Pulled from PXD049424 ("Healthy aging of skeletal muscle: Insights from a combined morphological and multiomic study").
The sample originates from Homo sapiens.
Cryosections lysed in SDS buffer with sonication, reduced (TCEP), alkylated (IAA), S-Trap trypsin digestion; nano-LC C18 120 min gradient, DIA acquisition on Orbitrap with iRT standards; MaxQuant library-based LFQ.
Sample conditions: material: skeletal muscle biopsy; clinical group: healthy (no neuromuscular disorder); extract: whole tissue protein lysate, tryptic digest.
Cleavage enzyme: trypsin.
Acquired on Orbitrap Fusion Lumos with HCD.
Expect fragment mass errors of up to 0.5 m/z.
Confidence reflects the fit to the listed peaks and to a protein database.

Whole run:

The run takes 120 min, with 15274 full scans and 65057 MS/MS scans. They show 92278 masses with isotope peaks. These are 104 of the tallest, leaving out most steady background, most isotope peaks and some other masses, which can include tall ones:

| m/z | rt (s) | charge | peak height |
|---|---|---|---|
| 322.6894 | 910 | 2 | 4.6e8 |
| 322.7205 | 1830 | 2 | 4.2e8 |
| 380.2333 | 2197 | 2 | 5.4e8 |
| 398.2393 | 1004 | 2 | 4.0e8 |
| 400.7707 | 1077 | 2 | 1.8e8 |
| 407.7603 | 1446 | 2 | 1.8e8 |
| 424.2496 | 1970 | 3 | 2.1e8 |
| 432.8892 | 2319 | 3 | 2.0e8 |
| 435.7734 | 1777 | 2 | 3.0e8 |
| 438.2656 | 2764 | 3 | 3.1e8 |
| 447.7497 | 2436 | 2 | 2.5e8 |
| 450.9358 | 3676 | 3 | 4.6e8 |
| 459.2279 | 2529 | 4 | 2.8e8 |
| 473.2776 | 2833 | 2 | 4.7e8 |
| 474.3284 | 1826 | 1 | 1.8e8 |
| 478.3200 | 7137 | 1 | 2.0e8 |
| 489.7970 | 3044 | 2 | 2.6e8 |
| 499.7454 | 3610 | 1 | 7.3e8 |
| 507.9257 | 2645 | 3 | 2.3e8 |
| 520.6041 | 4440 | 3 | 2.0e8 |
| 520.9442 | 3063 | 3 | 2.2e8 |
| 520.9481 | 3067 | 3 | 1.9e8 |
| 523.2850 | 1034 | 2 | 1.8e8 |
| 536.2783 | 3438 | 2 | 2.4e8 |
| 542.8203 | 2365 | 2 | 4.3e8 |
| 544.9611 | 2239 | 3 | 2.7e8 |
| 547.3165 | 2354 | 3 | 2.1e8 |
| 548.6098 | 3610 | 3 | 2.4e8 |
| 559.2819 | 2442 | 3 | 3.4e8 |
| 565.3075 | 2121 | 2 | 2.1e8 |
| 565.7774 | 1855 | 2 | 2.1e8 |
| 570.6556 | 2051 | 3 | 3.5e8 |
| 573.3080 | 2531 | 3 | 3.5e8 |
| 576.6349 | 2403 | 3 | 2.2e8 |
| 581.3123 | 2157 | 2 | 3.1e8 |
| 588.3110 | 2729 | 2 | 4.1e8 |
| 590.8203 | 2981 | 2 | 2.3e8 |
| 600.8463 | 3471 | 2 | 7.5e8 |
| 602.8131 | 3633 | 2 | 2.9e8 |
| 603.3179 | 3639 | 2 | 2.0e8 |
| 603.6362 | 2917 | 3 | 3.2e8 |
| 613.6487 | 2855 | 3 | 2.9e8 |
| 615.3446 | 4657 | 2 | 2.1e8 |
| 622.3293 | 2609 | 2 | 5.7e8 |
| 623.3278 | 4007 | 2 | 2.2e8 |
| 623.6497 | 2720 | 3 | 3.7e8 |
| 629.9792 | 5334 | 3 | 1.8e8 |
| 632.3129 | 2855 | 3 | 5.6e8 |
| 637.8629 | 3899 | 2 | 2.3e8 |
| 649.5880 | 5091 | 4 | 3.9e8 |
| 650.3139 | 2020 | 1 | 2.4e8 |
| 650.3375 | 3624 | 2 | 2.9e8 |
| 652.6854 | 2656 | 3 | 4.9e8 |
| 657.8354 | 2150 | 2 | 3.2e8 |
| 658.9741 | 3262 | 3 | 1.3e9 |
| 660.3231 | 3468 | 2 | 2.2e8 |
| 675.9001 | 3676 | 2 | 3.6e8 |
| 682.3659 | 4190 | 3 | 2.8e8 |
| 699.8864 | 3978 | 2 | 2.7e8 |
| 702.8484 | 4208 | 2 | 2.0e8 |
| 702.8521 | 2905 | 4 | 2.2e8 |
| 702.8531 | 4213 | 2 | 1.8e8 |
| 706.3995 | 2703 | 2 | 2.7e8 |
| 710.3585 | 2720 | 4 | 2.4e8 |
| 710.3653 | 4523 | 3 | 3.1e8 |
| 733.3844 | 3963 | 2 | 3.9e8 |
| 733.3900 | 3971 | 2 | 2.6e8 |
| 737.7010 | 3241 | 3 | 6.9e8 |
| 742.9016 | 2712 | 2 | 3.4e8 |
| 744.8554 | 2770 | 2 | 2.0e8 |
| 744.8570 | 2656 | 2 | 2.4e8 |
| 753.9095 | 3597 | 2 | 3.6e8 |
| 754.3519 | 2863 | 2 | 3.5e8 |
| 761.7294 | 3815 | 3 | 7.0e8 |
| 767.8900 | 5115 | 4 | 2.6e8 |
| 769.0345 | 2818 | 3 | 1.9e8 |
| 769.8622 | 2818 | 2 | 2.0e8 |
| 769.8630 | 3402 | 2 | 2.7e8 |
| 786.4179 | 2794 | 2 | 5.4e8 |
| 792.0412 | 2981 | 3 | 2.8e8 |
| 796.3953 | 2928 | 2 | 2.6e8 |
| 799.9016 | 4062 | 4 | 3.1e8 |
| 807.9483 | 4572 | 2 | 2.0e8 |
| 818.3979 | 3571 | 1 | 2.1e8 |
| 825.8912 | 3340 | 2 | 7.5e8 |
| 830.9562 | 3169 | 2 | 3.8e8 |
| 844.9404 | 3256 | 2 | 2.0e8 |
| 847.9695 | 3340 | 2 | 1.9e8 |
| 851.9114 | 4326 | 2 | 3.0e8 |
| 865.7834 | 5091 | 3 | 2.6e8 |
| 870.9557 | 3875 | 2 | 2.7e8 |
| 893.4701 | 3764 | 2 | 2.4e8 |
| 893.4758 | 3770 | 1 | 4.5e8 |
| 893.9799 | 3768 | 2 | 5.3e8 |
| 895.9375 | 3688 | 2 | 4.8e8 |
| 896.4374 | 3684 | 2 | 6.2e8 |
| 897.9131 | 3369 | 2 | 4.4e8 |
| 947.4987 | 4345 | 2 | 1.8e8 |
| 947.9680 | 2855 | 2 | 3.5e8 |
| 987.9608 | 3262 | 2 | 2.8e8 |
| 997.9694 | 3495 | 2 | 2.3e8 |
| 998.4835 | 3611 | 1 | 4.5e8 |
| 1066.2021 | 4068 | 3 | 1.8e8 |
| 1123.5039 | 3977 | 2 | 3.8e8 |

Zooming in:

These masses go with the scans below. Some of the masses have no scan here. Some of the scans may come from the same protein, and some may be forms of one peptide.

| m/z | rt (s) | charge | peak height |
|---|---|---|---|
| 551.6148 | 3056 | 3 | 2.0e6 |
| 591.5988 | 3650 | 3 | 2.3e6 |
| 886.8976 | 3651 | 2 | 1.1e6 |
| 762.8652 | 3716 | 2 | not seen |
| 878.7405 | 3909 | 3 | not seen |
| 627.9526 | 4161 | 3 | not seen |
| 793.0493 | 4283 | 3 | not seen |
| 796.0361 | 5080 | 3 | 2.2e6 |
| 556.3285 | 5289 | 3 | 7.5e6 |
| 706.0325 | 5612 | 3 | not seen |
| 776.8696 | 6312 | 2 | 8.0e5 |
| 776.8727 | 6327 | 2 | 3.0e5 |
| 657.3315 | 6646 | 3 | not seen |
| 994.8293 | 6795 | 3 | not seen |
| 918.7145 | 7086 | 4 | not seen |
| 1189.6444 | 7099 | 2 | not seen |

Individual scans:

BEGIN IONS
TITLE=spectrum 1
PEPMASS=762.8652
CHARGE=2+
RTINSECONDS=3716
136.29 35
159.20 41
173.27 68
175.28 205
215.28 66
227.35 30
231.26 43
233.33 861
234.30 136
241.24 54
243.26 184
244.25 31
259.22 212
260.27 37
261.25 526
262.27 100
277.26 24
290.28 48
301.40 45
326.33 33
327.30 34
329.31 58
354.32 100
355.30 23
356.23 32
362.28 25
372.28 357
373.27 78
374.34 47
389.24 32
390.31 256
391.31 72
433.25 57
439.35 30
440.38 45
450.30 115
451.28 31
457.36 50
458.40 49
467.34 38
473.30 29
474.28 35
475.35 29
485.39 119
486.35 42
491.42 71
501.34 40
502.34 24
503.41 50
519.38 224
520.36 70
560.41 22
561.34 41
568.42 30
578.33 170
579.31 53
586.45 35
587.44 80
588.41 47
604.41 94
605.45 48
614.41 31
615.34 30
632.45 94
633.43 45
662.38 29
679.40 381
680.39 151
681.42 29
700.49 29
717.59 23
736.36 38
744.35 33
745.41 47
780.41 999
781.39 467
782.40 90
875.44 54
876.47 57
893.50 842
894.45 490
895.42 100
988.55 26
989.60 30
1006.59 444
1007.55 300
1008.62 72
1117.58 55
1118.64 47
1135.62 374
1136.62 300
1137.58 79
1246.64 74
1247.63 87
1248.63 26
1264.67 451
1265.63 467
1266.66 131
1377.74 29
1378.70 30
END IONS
Possible sequences:
* FLEELLTTQC(cam)DR, probability 90%
What each peak is: 780.41 is y6; 233.33 is a2; 893.50 is y7; 261.25 is b2; 894.45 is y7 M+1; 781.39 is y6 M+1; 1264.67 is y10; 1006.59 is y8; 679.40 is y5; 1135.62 is y9; 372.28 is b3-H2O; 1136.62 is y9 M+1; 1007.55 is y8 M+1; 390.31 is b3; 519.38 is b4; 175.28 is y1; 243.26 is b2-H2O; 578.33 is y4; 680.39 is y5 M+1; 450.30 is y3; 604.41 is a5; 632.45 is b5; 1247.63 is y10-NH3; 1246.64 is y10-H2O; 391.31 is b3 M+1; 491.42 is a4; 520.36 is b4 M+1; 876.47 is y7-NH3; 433.25 is y3-NH3; 1117.58 is y9-H2O; 875.44 is y7-H2O; 579.31 is y4 M+1; 290.28 is y2; 745.41 is b6; 633.43 is b5 M+1; 561.34 is y4-NH3; 501.34 is b4-H2O; 451.28 is y3 M+1; 614.41 is b5-H2O; 568.42 is y9(2+); 989.60 is y8-NH3; 1378.70 is y11 M+1; 1377.74 is y11; 662.38 is y5-NH3; 1248.63 is y10-NH3 M+1; 988.55 is y8-H2O; 362.28 is a3; 560.41 is y4-H2O

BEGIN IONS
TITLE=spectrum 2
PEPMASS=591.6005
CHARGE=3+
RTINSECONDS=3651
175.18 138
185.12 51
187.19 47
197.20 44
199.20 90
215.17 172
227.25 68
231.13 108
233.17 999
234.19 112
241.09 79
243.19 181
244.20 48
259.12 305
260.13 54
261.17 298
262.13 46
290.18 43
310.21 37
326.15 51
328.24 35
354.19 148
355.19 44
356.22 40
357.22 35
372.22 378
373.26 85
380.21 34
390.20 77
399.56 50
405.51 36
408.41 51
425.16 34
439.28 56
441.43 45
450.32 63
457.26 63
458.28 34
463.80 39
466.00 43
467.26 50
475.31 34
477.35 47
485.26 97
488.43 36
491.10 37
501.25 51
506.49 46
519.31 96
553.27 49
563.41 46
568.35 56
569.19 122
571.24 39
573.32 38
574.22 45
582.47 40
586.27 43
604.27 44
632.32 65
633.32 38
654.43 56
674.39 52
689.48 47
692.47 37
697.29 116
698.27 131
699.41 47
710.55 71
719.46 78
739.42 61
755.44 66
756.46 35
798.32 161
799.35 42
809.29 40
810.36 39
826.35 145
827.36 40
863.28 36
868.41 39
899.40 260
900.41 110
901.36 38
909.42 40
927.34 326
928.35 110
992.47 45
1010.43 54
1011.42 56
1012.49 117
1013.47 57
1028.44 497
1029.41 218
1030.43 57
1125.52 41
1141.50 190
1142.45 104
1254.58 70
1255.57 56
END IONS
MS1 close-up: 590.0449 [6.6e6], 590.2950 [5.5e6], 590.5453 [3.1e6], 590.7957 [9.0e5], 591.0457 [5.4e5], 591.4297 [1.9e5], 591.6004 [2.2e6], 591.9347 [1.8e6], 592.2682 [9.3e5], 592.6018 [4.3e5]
Against scan 1, this peptide measures about 248.06 Da heavier. Recurring here: scan 1's b2, b3, b4, b5, y1 and y2. Moved by the same mass: that scan's y3 to 698.27, y4 to 826.35, y5 to 927.34, y6 to 1028.44, y7 to 1141.50.
Possible sequences:
* FLEELLTTQC(gsh)DR, probability 90%
What each peak is: 233.17 is a2; 1028.44 is y6; 372.22 is b3-H2O; 927.34 is y5; 261.17 is b2; 1029.41 is y6 M+1; 1141.50 is y7; 243.19 is b2-H2O; 826.35 is y4; 175.18 is y1; 698.27 is y3; 928.35 is y5 M+1; 1142.45 is y7 M+1; 519.31 is b4; 390.20 is b3; 1254.58 is y8; 632.32 is b5; 1255.57 is y8 M+1; 501.25 is b4-H2O; 699.41 is y3 M+1; 290.18 is y2; 809.29 is y4-NH3; 827.36 is y4 M+1; 571.24 is y7(2+); 692.47 is y9(2+)

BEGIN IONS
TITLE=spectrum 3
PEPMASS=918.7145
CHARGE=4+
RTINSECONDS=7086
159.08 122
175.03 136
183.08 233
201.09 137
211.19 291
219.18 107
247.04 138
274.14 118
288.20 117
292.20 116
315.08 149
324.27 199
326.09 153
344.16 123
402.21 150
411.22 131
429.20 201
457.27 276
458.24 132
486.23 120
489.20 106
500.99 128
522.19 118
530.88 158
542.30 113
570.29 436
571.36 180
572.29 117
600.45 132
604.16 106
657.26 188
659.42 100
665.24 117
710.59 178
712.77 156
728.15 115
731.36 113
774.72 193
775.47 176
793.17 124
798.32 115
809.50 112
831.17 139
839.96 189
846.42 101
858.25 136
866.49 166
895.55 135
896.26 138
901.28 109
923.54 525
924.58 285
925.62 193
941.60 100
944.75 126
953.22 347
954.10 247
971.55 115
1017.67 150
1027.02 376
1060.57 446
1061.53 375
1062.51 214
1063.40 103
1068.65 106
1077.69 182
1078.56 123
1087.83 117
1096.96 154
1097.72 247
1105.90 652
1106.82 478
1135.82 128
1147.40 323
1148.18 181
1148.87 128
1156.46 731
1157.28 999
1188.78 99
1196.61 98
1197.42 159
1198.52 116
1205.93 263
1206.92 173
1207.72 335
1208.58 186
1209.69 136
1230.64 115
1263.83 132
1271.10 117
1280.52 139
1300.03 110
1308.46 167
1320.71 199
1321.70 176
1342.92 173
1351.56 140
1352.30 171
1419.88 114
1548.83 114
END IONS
Possible sequences:
* MDPLISWQSGFVTGTFDLQEVLFHGGSSFTVLR, probability 99%
What each peak is: 1156.46 is y21(2+); 1105.90 is y20(2+); 923.54 is y9; 1060.57 is y10; 570.29 is b5; 1027.02 is y18(2+); 1061.53 is y10 M+1; 953.22 is y17(2+); 1207.72 is y11; 924.58 is y9 M+1; 457.27 is b4; 1205.93 is y22(2+); 429.20 is a4; 1320.71 is y12; 657.26 is b6; 1208.58 is y11 M+1; 571.36 is b5 M+1; 710.59 is y13(2+); 1321.70 is y12 M+1; 866.49 is y8; 530.88 is y10(2+); 1351.56 is y25(2+); 247.04 is b2; 175.03 is y1; 895.55 is y16(2+); 344.16 is b3; 159.08 is immonium W; 288.20 is y2; 971.55 is b8; 1548.83 is y14; 1419.88 is y13; 542.30 is a5; 809.50 is y7; 219.18 is a2

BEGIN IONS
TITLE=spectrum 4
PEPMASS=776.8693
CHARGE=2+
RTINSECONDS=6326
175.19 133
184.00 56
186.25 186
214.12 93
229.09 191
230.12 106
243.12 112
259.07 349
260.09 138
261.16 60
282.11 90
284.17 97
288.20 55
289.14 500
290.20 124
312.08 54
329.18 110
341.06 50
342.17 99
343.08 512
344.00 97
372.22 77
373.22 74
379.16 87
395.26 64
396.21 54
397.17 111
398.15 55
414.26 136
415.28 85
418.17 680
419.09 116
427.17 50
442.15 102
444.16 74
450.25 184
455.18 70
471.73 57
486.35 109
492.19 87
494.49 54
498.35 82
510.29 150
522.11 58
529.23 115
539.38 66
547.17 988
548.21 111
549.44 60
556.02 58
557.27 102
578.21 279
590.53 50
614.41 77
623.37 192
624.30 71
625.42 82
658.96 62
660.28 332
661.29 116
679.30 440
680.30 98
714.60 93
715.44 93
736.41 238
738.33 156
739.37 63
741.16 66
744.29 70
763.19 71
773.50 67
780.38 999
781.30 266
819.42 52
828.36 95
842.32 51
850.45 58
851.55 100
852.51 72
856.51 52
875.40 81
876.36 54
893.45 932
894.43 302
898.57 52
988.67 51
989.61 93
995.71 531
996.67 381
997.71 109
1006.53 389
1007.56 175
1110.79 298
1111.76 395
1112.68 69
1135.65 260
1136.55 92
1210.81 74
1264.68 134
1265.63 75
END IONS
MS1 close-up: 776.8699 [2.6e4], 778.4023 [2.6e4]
Compared with scan 1, this peptide measures about 28.01 Da heavier. Shared peaks include scan 1's y3, y4, y5, y6, y7, y8, y9 and y10. Moved by the same mass: that scan's b2 to 289.14, b3 to 418.17, b4 to 547.17, b5 to 660.28, b6 to 773.50.
Possible sequences:
* (fo)-FLEELLTTQC(cam)DR, probability 85%
What each peak is: 780.38 is y6; 547.17 is b4; 893.45 is y7; 418.17 is b3; 289.14 is b2; 679.30 is y5; 1006.53 is y8; 660.28 is b5; 894.43 is y7 M+1; 578.21 is y4; 781.30 is y6 M+1; 1135.65 is y9; 450.25 is y3; 1007.56 is y8 M+1; 1264.68 is y10; 175.19 is y1; 290.20 is y2; 419.09 is b3 M+1; 529.23 is b4-H2O; 548.21 is b4 M+1; 680.30 is y5 M+1; 1136.55 is y9 M+1; 875.40 is y7-H2O; 1265.63 is y10 M+1; 773.50 is b6; 856.51 is b7-H2O

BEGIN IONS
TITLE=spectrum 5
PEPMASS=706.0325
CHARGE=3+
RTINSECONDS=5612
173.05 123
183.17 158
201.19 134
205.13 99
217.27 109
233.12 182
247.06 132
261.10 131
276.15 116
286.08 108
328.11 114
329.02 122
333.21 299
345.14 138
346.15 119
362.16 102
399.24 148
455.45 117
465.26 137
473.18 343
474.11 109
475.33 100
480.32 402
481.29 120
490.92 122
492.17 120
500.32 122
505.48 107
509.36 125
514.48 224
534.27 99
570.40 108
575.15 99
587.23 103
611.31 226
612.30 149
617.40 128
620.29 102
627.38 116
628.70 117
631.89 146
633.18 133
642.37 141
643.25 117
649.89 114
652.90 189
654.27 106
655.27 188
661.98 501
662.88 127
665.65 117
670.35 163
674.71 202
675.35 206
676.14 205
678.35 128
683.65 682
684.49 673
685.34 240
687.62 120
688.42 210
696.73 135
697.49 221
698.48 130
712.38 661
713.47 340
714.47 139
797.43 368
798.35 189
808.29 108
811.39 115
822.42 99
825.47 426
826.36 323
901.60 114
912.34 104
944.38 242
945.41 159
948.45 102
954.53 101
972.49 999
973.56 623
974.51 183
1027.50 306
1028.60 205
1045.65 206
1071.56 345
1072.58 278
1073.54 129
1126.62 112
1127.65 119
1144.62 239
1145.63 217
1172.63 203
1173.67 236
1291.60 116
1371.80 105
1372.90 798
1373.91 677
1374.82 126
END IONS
Possible sequences:
* KEASGPINFTVFLTMFGEK, probability 99%
What each peak is: 972.49 is y8; 712.38 is y6; 973.56 is y8 M+1; 825.47 is y7; 480.32 is y4; 797.43 is b8; 1071.56 is y9; 473.18 is b5 or b9(2+); 713.47 is y6 M+1; 1027.50 is b10-H2O; 333.21 is y3; 1072.58 is y9 M+1; 1144.62 is b11; 611.31 is y5; 514.48 is b10-H2O(2+); 1145.63 is b11 M+1; 1045.65 is b10; 1028.60 is b10-H2O M+1; 1172.63 is y10; 798.35 is b8 M+1; 399.24 is b4-NH3 or b8(2+); 481.29 is y4 M+1; 276.15 is y2; 1291.60 is b12; 1126.62 is b11-H2O; 570.40 is b6; 954.53 is y8-H2O; 822.42 is y14(2+)

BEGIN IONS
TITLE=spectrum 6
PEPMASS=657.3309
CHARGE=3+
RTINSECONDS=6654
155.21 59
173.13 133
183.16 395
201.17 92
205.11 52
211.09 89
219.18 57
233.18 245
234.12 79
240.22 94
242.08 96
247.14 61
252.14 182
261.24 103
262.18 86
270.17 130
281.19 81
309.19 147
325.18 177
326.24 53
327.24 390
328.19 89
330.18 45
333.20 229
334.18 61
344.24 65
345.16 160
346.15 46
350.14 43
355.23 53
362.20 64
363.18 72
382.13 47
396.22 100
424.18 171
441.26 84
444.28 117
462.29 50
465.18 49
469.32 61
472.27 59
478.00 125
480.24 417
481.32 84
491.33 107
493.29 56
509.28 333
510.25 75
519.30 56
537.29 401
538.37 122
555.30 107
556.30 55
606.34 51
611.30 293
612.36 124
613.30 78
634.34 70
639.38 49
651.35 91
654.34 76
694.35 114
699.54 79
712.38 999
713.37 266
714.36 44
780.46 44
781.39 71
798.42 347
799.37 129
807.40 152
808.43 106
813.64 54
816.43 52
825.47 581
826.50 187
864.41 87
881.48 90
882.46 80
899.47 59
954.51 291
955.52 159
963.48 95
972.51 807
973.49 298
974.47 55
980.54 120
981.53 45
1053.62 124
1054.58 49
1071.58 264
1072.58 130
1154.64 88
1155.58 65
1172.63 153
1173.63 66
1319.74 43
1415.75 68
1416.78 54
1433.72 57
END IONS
Against scan 5, this peptide measures about 146.10 Da lighter. The peaks in common include scan 5's y3, y4, y5, y6, y7, y8, y9 and y10. Moved by the same mass: scan 5's b6 to 424.18 (b5 here), b8 to 651.35 (b7 here), b10 to 899.47 (b9 here).
Possible sequences:
* EAS(-h2o)GPINFTVFLTMFGEK, probability 60%
* E(-h2o)ASGPINFTVFLTMFGEK, probability 15%
* EASGPINFT(-h2o)VFLTMFGEK, probability 5%
What each peak is, assuming the first: 712.38 is y6; 972.51 is y8; 825.47 is y7; 480.24 is y4; 537.29 is b6; 183.16 is b2-H2O; 327.24 is b4; 798.42 is b8; 509.28 is a6; 973.49 is y8 M+1; 611.30 is y5; 954.51 is y8-H2O; 713.37 is y6 M+1; 1071.58 is y9; 333.20 is y3; 826.50 is y7 M+1; 252.14 is b3-H2O; 424.18 is b5; 1172.63 is y10; 807.40 is y7-H2O; 309.19 is b4-H2O; 173.13 is a2; 270.17 is b3; 1072.58 is y9 M+1; 799.37 is b8 M+1; 612.36 is y5 M+1; 538.37 is b6 M+1; 980.54 is b10-H2O; 694.35 is y6-H2O; 396.22 is a5; 242.08 is a3; 201.17 is b2; 651.35 is b7; 881.48 is b9-H2O; 1154.64 is y10-H2O; 441.26 is b9-H2O(2+); 481.32 is y4 M+1; 781.39 is b8-NH3; 634.34 is b7-NH3; 1415.75 is y12-H2O; 1173.63 is y10 M+1; 899.47 is b9; 1433.72 is y12; 519.30 is b6-H2O; 1416.78 is y12-H2O M+1; 462.29 is y4-H2O; 780.46 is b8-H2O; 1319.74 is y11

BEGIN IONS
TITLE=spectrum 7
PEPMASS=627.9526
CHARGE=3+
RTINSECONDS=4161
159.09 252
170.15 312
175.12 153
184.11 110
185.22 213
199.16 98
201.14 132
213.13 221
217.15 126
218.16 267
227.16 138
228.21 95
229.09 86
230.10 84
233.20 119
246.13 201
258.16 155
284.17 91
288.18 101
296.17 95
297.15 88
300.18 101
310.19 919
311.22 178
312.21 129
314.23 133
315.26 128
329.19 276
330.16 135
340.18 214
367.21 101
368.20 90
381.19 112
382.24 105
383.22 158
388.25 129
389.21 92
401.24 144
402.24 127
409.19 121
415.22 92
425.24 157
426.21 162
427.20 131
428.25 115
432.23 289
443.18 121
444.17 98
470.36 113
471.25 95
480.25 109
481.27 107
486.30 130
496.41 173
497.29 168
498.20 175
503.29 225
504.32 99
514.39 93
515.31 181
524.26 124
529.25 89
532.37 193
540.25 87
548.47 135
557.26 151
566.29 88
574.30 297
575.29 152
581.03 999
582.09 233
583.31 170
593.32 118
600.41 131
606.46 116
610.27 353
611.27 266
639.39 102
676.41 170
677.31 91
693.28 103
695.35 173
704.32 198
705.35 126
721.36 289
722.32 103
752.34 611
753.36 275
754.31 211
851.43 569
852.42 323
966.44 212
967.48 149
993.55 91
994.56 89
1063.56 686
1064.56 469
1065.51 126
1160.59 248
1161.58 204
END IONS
Possible sequences:
* N(deam)MWAAFPPDVGGNVDYK, probability 15%
* NMWAAFPPDVGGNVDYK with an M+1 precursor, probability 10%
What each peak is, assuming the first: 581.03 is y11(2+); 310.19 is y2; 1063.56 is y10; 752.34 is y7; 851.43 is y8; 1064.56 is y10 M+1; 852.42 is y8 M+1; 753.36 is y7 M+1; 159.09 is immonium W; 1160.59 is y11; 966.44 is y9; 1161.58 is y11 M+1; 704.32 is b6-H2O; 532.37 is y10(2+); 695.35 is y6; 426.21 is y8(2+); 425.24 is y3; 967.48 is y9 M+1; 524.26 is y4

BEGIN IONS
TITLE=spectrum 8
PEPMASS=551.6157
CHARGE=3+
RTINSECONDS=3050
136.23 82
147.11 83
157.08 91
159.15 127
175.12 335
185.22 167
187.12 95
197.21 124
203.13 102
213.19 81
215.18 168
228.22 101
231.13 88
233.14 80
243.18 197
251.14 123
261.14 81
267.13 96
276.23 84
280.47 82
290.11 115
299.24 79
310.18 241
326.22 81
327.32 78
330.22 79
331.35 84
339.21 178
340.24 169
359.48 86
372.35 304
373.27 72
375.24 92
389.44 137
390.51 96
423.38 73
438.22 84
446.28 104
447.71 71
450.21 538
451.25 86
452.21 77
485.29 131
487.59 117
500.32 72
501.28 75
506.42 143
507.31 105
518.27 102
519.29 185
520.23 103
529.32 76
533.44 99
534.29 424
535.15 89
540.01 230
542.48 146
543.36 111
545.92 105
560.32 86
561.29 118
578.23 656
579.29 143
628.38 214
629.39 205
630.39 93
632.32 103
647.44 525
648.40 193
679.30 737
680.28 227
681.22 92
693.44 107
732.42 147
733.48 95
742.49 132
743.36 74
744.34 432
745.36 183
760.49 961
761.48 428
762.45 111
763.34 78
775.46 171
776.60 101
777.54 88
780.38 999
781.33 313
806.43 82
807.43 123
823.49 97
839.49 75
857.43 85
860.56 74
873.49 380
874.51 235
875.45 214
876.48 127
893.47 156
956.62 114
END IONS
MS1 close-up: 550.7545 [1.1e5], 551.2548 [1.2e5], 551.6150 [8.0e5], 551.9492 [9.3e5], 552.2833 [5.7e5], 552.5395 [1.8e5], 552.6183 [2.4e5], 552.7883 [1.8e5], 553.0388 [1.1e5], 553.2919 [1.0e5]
Compared with scan 1, the neutral mass is about 128.11 Da heavier. Shared peaks include that scan's y1, y2, y3, y4, y5, y6 and y7. Shifted by that mass: scan 1's b3 to 518.27 (b4 here), b4 to 647.44 (b5 here), b5 to 760.49 (b6 here), b6 to 873.49 (b7 here).
Possible sequences:
* KFLEELLTTQC(cam)DR, probability 99%
What each peak is: 780.38 is y6; 760.49 is b6; 679.30 is y5; 578.23 is y4; 450.21 is y3; 647.44 is b5; 761.48 is b6 M+1; 873.49 is b7; 175.12 is y1; 781.33 is y6 M+1; 874.51 is b7 M+1; 680.28 is y5 M+1; 648.40 is b5 M+1; 893.47 is y7; 579.29 is y4 M+1; 290.11 is y2; 518.27 is b4; 451.25 is y3 M+1; 276.23 is b2; 529.32 is b9-H2O(2+); 501.28 is b4-NH3; 500.32 is b4-H2O; 447.71 is y7(2+)

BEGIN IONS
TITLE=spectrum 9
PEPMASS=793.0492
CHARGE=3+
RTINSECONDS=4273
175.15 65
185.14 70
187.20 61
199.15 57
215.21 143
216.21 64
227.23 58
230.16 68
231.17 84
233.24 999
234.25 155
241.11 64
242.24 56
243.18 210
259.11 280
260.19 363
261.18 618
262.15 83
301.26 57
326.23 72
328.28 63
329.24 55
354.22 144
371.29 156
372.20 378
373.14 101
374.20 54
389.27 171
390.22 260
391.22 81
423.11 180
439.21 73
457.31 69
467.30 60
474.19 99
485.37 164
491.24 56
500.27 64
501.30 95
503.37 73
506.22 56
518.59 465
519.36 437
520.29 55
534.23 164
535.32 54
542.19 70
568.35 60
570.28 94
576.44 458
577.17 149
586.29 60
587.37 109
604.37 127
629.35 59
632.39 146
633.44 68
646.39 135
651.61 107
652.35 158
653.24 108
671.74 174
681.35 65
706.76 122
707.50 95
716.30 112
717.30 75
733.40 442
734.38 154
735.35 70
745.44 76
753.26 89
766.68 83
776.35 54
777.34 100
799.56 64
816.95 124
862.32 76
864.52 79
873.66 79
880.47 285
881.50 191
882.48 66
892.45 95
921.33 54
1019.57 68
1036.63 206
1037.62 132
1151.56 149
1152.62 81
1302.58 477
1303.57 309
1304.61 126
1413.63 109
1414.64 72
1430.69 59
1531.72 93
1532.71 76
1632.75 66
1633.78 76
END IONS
Against scan 1, the neutral mass is about 852.41 Da heavier. The peaks in common include that scan's b2, b3, b5 and b6. Shifted by that mass: scan 1's y3 to 1302.58 (y10 here), y4 to 1430.69 (y11 here), y5 to 1531.72 (y12 here), y6 to 1632.75 (y13 here).
Possible sequences:
* FLEELLTTQC(triox)DRFSQEEIK, probability 90%
What each peak is: 233.24 is a2; 261.18 is b2; 1302.58 is y10; 576.44 is y9(2+); 733.40 is y6; 372.20 is b3-H2O or y3-NH3; 260.19 is y2; 1303.57 is y10 M+1; 880.47 is y7; 390.22 is b3; 243.18 is b2-H2O or y2-NH3; 1036.63 is y8; 881.50 is y7 M+1; 671.74 is b11(2+); 389.27 is y3; 371.29 is y3-H2O; 734.38 is y6 M+1; 1151.56 is y9; 632.39 is b5; 646.39 is y5; 1037.62 is y8 M+1; 604.37 is a5; 816.95 is y13(2+); 716.30 is y11(2+) or y6-NH3; 1413.63 is y11-NH3; 651.61 is y10(2+); 501.30 is b4-H2O or y4-NH3; 1531.72 is y12; 766.68 is y12(2+); 1152.62 is y9 M+1; 391.22 is b3 M+1; 864.52 is y14-H2O(2+); 873.66 is y14(2+); 1633.78 is y13 M+1; 1532.71 is y12 M+1; 745.44 is b6; 1414.64 is y11-NH3 M+1; 633.44 is b5 M+1; 1019.57 is y8-NH3; 1632.75 is y13; 500.27 is y4-H2O; 1430.69 is y11; 629.35 is y5-NH3; 491.24 is a4

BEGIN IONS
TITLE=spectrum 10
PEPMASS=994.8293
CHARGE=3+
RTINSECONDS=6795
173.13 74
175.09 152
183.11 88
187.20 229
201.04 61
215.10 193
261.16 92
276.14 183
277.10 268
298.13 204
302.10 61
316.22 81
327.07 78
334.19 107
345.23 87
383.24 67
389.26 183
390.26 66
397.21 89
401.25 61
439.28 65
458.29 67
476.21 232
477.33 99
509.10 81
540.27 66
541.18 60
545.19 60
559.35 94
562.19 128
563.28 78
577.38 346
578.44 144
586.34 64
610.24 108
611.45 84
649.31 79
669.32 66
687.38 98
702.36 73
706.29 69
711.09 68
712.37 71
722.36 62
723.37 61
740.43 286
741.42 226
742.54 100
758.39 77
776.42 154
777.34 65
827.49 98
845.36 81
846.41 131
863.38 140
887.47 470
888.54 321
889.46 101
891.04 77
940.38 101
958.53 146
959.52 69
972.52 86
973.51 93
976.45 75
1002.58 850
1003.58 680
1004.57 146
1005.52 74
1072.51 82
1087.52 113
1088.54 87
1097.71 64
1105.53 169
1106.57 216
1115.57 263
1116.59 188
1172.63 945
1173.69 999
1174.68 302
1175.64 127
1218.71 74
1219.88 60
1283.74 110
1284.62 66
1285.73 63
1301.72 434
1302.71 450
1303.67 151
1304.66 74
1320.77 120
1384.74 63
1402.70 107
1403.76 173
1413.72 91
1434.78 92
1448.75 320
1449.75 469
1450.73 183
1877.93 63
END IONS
Possible sequences:
* TLSSSTQASLEIDSLFEGIDFYTSITR with an M+1 precursor, probability 90%
What each peak is: 1172.63 is y10; 1002.58 is y8; 887.47 is y7; 1301.72 is y11; 577.38 is y5; 888.54 is y7 M+1; 1448.75 is y12; 740.43 is y6; 1115.57 is y9; 476.21 is b5 or y4; 187.20 is a2; 215.10 is b2; 1116.59 is y9 M+1; 276.14 is y2; 389.26 is y3 or b4; 1105.53 is b11; 776.42 is b8; 175.09 is y1; 958.53 is b10-H2O; 578.44 is y5 M+1; 863.38 is b9; 846.41 is b9-NH3; 1087.52 is b11-H2O; 1283.74 is y11-H2O; 1402.70 is b14-H2O; 687.38 is b7-H2O; 559.35 is b6-H2O or y5-H2O; 845.36 is b9-H2O; 976.45 is b10; 1218.71 is b12; 711.09 is b14(2+); 777.34 is b8 M+1; 1097.71 is y9-H2O; 722.36 is y6-H2O; 302.10 is b3; 1219.88 is b12 M+1

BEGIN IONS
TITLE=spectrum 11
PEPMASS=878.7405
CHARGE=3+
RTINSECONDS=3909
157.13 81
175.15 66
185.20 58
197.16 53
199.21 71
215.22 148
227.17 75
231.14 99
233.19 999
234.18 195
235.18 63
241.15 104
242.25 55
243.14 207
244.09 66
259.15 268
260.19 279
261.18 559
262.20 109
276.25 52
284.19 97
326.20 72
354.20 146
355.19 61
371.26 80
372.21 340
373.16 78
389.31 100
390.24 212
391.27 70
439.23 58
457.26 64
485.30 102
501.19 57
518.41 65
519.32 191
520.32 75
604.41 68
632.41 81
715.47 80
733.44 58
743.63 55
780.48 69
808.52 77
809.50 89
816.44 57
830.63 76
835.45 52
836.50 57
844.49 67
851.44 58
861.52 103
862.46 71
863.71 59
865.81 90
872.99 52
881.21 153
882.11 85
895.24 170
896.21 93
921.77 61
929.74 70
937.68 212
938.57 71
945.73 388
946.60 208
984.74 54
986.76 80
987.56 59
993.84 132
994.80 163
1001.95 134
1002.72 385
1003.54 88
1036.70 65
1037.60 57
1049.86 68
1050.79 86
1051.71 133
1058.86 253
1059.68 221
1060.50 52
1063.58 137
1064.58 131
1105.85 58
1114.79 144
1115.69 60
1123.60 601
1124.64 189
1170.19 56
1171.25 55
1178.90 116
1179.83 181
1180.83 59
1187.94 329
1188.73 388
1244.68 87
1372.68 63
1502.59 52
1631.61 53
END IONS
Against scan 2, this peptide measures about 861.42 Da heavier. Recurring here: scan 2's b2, b3, b4 and b5. Shifted by that mass, divided by the ion's charge: that scan's y1 to 1036.70 (y8 here), y7(2+) to 1001.95 (y14(2+) here).
Possible sequences:
* FLEELLTTQC(gsh)DRFSQEEIK, probability 85%
What each peak is: 233.19 is a2; 261.18 is b2; 945.73 is y13(2+); 372.21 is b3-H2O or y3-NH3; 1187.94 is b17(2+) or y17(2+); 260.19 is y2; 1058.86 is y15(2+) or b15(2+); 390.24 is b3; 243.14 is b2-H2O or y2-NH3; 519.32 is b4; 895.24 is y12(2+); 994.80 is b14(2+); 1001.95 is y14(2+); 389.31 is y3; 632.41 is b5; 371.26 is y3-H2O; 715.47 is y6-H2O; 520.32 is b4 M+1; 391.27 is b3 M+1; 780.48 is y10(2+); 604.41 is a5; 844.49 is y11(2+); 1036.70 is y8; 518.41 is y4; 733.44 is y6; 872.99 is p-H2O(3+)

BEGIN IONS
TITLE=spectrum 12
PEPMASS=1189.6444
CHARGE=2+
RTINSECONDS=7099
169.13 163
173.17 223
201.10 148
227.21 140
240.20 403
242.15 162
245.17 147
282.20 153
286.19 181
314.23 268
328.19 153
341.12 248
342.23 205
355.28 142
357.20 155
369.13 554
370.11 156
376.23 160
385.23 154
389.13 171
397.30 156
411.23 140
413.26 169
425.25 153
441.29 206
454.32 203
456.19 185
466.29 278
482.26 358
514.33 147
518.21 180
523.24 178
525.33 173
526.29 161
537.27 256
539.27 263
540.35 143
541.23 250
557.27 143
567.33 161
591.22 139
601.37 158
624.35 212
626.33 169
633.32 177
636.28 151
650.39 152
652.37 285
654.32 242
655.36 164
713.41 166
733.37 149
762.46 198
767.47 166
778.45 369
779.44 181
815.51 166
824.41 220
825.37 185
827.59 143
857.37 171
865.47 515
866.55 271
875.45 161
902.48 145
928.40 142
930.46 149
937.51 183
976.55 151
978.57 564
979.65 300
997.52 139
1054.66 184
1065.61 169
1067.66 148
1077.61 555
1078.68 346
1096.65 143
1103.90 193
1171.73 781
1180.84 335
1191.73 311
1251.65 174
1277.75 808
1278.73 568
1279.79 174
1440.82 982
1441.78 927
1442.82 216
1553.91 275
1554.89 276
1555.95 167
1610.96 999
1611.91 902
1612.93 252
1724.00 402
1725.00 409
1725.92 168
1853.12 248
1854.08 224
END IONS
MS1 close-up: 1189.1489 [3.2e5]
Possible sequences:
* TALPAAELGLYSLVLSGALAYAGR with an M+1 precursor, probability 60%
What each peak is: 1610.96 is y16; 1440.82 is y14; 1441.78 is y14 M+1; 1611.91 is y16 M+1; 1277.75 is y13; 1278.73 is y13 M+1; 978.57 is y10; 1077.61 is y11; 865.47 is y9; 1725.00 is y17 M+1; 1724.00 is y17; 778.45 is y8; 1078.68 is y11 M+1; 979.65 is y10 M+1; 466.29 is y4; 1554.89 is y15 M+1; 1553.91 is y15; 866.55 is y9 M+1; 537.27 is y5; 1853.12 is y18; 654.32 is b7; 1854.08 is y18 M+1; 173.17 is b2; 824.41 is b9; 454.32 is b5; 937.51 is b10; 779.44 is y8 M+1; 286.19 is b3; 633.32 is y6-NH3; 525.33 is b6; 626.33 is a7; 767.47 is b8; 650.39 is y6; 636.28 is b7-H2O; 355.28 is a4

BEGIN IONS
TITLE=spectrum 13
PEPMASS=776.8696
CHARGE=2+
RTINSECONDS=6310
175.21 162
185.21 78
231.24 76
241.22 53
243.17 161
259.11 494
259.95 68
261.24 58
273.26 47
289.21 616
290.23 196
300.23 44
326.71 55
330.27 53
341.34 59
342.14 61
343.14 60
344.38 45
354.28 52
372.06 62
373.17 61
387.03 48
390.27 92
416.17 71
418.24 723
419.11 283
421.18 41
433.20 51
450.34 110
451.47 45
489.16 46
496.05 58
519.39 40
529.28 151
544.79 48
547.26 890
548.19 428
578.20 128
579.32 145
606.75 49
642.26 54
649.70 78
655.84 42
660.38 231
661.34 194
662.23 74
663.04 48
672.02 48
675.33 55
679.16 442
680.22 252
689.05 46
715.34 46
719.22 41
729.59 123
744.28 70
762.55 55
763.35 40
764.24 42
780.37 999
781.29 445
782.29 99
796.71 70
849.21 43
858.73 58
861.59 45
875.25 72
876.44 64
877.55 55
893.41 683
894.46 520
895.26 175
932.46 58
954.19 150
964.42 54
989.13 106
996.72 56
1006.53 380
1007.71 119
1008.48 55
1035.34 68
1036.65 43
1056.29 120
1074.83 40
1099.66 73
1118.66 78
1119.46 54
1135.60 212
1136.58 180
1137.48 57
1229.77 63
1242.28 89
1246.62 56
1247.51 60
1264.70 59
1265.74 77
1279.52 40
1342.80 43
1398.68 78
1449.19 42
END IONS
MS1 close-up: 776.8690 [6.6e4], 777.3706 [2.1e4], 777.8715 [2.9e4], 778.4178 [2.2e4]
The same precursor as scan 4 and at about the same time. Shared peaks include that scan's y3, y4, y5, y6, y7, y8, y9 and y10.
Possible sequences:
* (fo)-FLEELLTTQC(cam)DR, probability 80%
What each peak is: 780.37 is y6; 547.26 is b4; 418.24 is b3; 893.41 is y7; 289.21 is b2; 781.29 is y6 M+1; 679.16 is y5; 548.19 is b4 M+1; 1006.53 is y8; 419.11 is b3 M+1; 680.22 is y5 M+1; 660.38 is b5; 1135.60 is y9; 1136.58 is y9 M+1; 175.21 is y1; 529.28 is b4-H2O; 578.20 is y4; 1007.71 is y8 M+1; 450.34 is y3; 390.27 is a3; 1264.70 is y10; 261.24 is a2; 642.26 is b5-H2O; 433.20 is y3-NH3; 451.47 is y3 M+1

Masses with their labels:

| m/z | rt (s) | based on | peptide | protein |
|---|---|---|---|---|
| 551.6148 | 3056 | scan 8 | KFLEELLTTQC(cam)DR | MYL11 |
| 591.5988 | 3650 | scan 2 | FLEELLTTQC(gsh)DR | MYL11 |
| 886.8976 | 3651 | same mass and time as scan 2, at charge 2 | FLEELLTTQC(gsh)DR | MYL11 |
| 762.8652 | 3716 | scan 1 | FLEELLTTQC(cam)DR | MYL11 |
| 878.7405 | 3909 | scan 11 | FLEELLTTQC(gsh)DRFSQEEIK | MYL11 |
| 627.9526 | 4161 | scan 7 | N(deam)MWAAFPPDVGGNVDYK (only a guess) | MYL11, if the peptide is right |
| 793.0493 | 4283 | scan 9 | FLEELLTTQC(triox)DRFSQEEIK | MYL11 |
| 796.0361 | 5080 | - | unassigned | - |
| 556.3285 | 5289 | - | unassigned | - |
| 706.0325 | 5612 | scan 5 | KEASGPINFTVFLTMFGEK | MYL11 |
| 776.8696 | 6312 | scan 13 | (fo)-FLEELLTTQC(cam)DR (uncertain) | MYL11, if the peptide is right |
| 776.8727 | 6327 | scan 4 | (fo)-FLEELLTTQC(cam)DR | MYL11 |
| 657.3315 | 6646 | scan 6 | EAS(-h2o)GPINFTVFLTMFGEK (uncertain) | MYL11, if the peptide is right |
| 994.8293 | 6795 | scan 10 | TLSSSTQASLEIDSLFEGIDFYTSITR with an M+1 precursor | HSPA1A |
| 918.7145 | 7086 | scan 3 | MDPLISWQSGFVTGTFDLQEVLFHGGSSFTVLR | HHATL |
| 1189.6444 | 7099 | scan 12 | TALPAAELGLYSLVLSGALAYAGR with an M+1 precursor (uncertain) | HHATL, if the peptide is right |

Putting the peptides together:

- Scans 1, 2, 4, 5, 8, 9 and 11: 4 peptides of Myosin regulatory light chain 11 (MYL11, Q96A32). These scans cover residues 72-90 and 118-137 of its 169 residues. Scans 6, 7 and 13 may belong here too.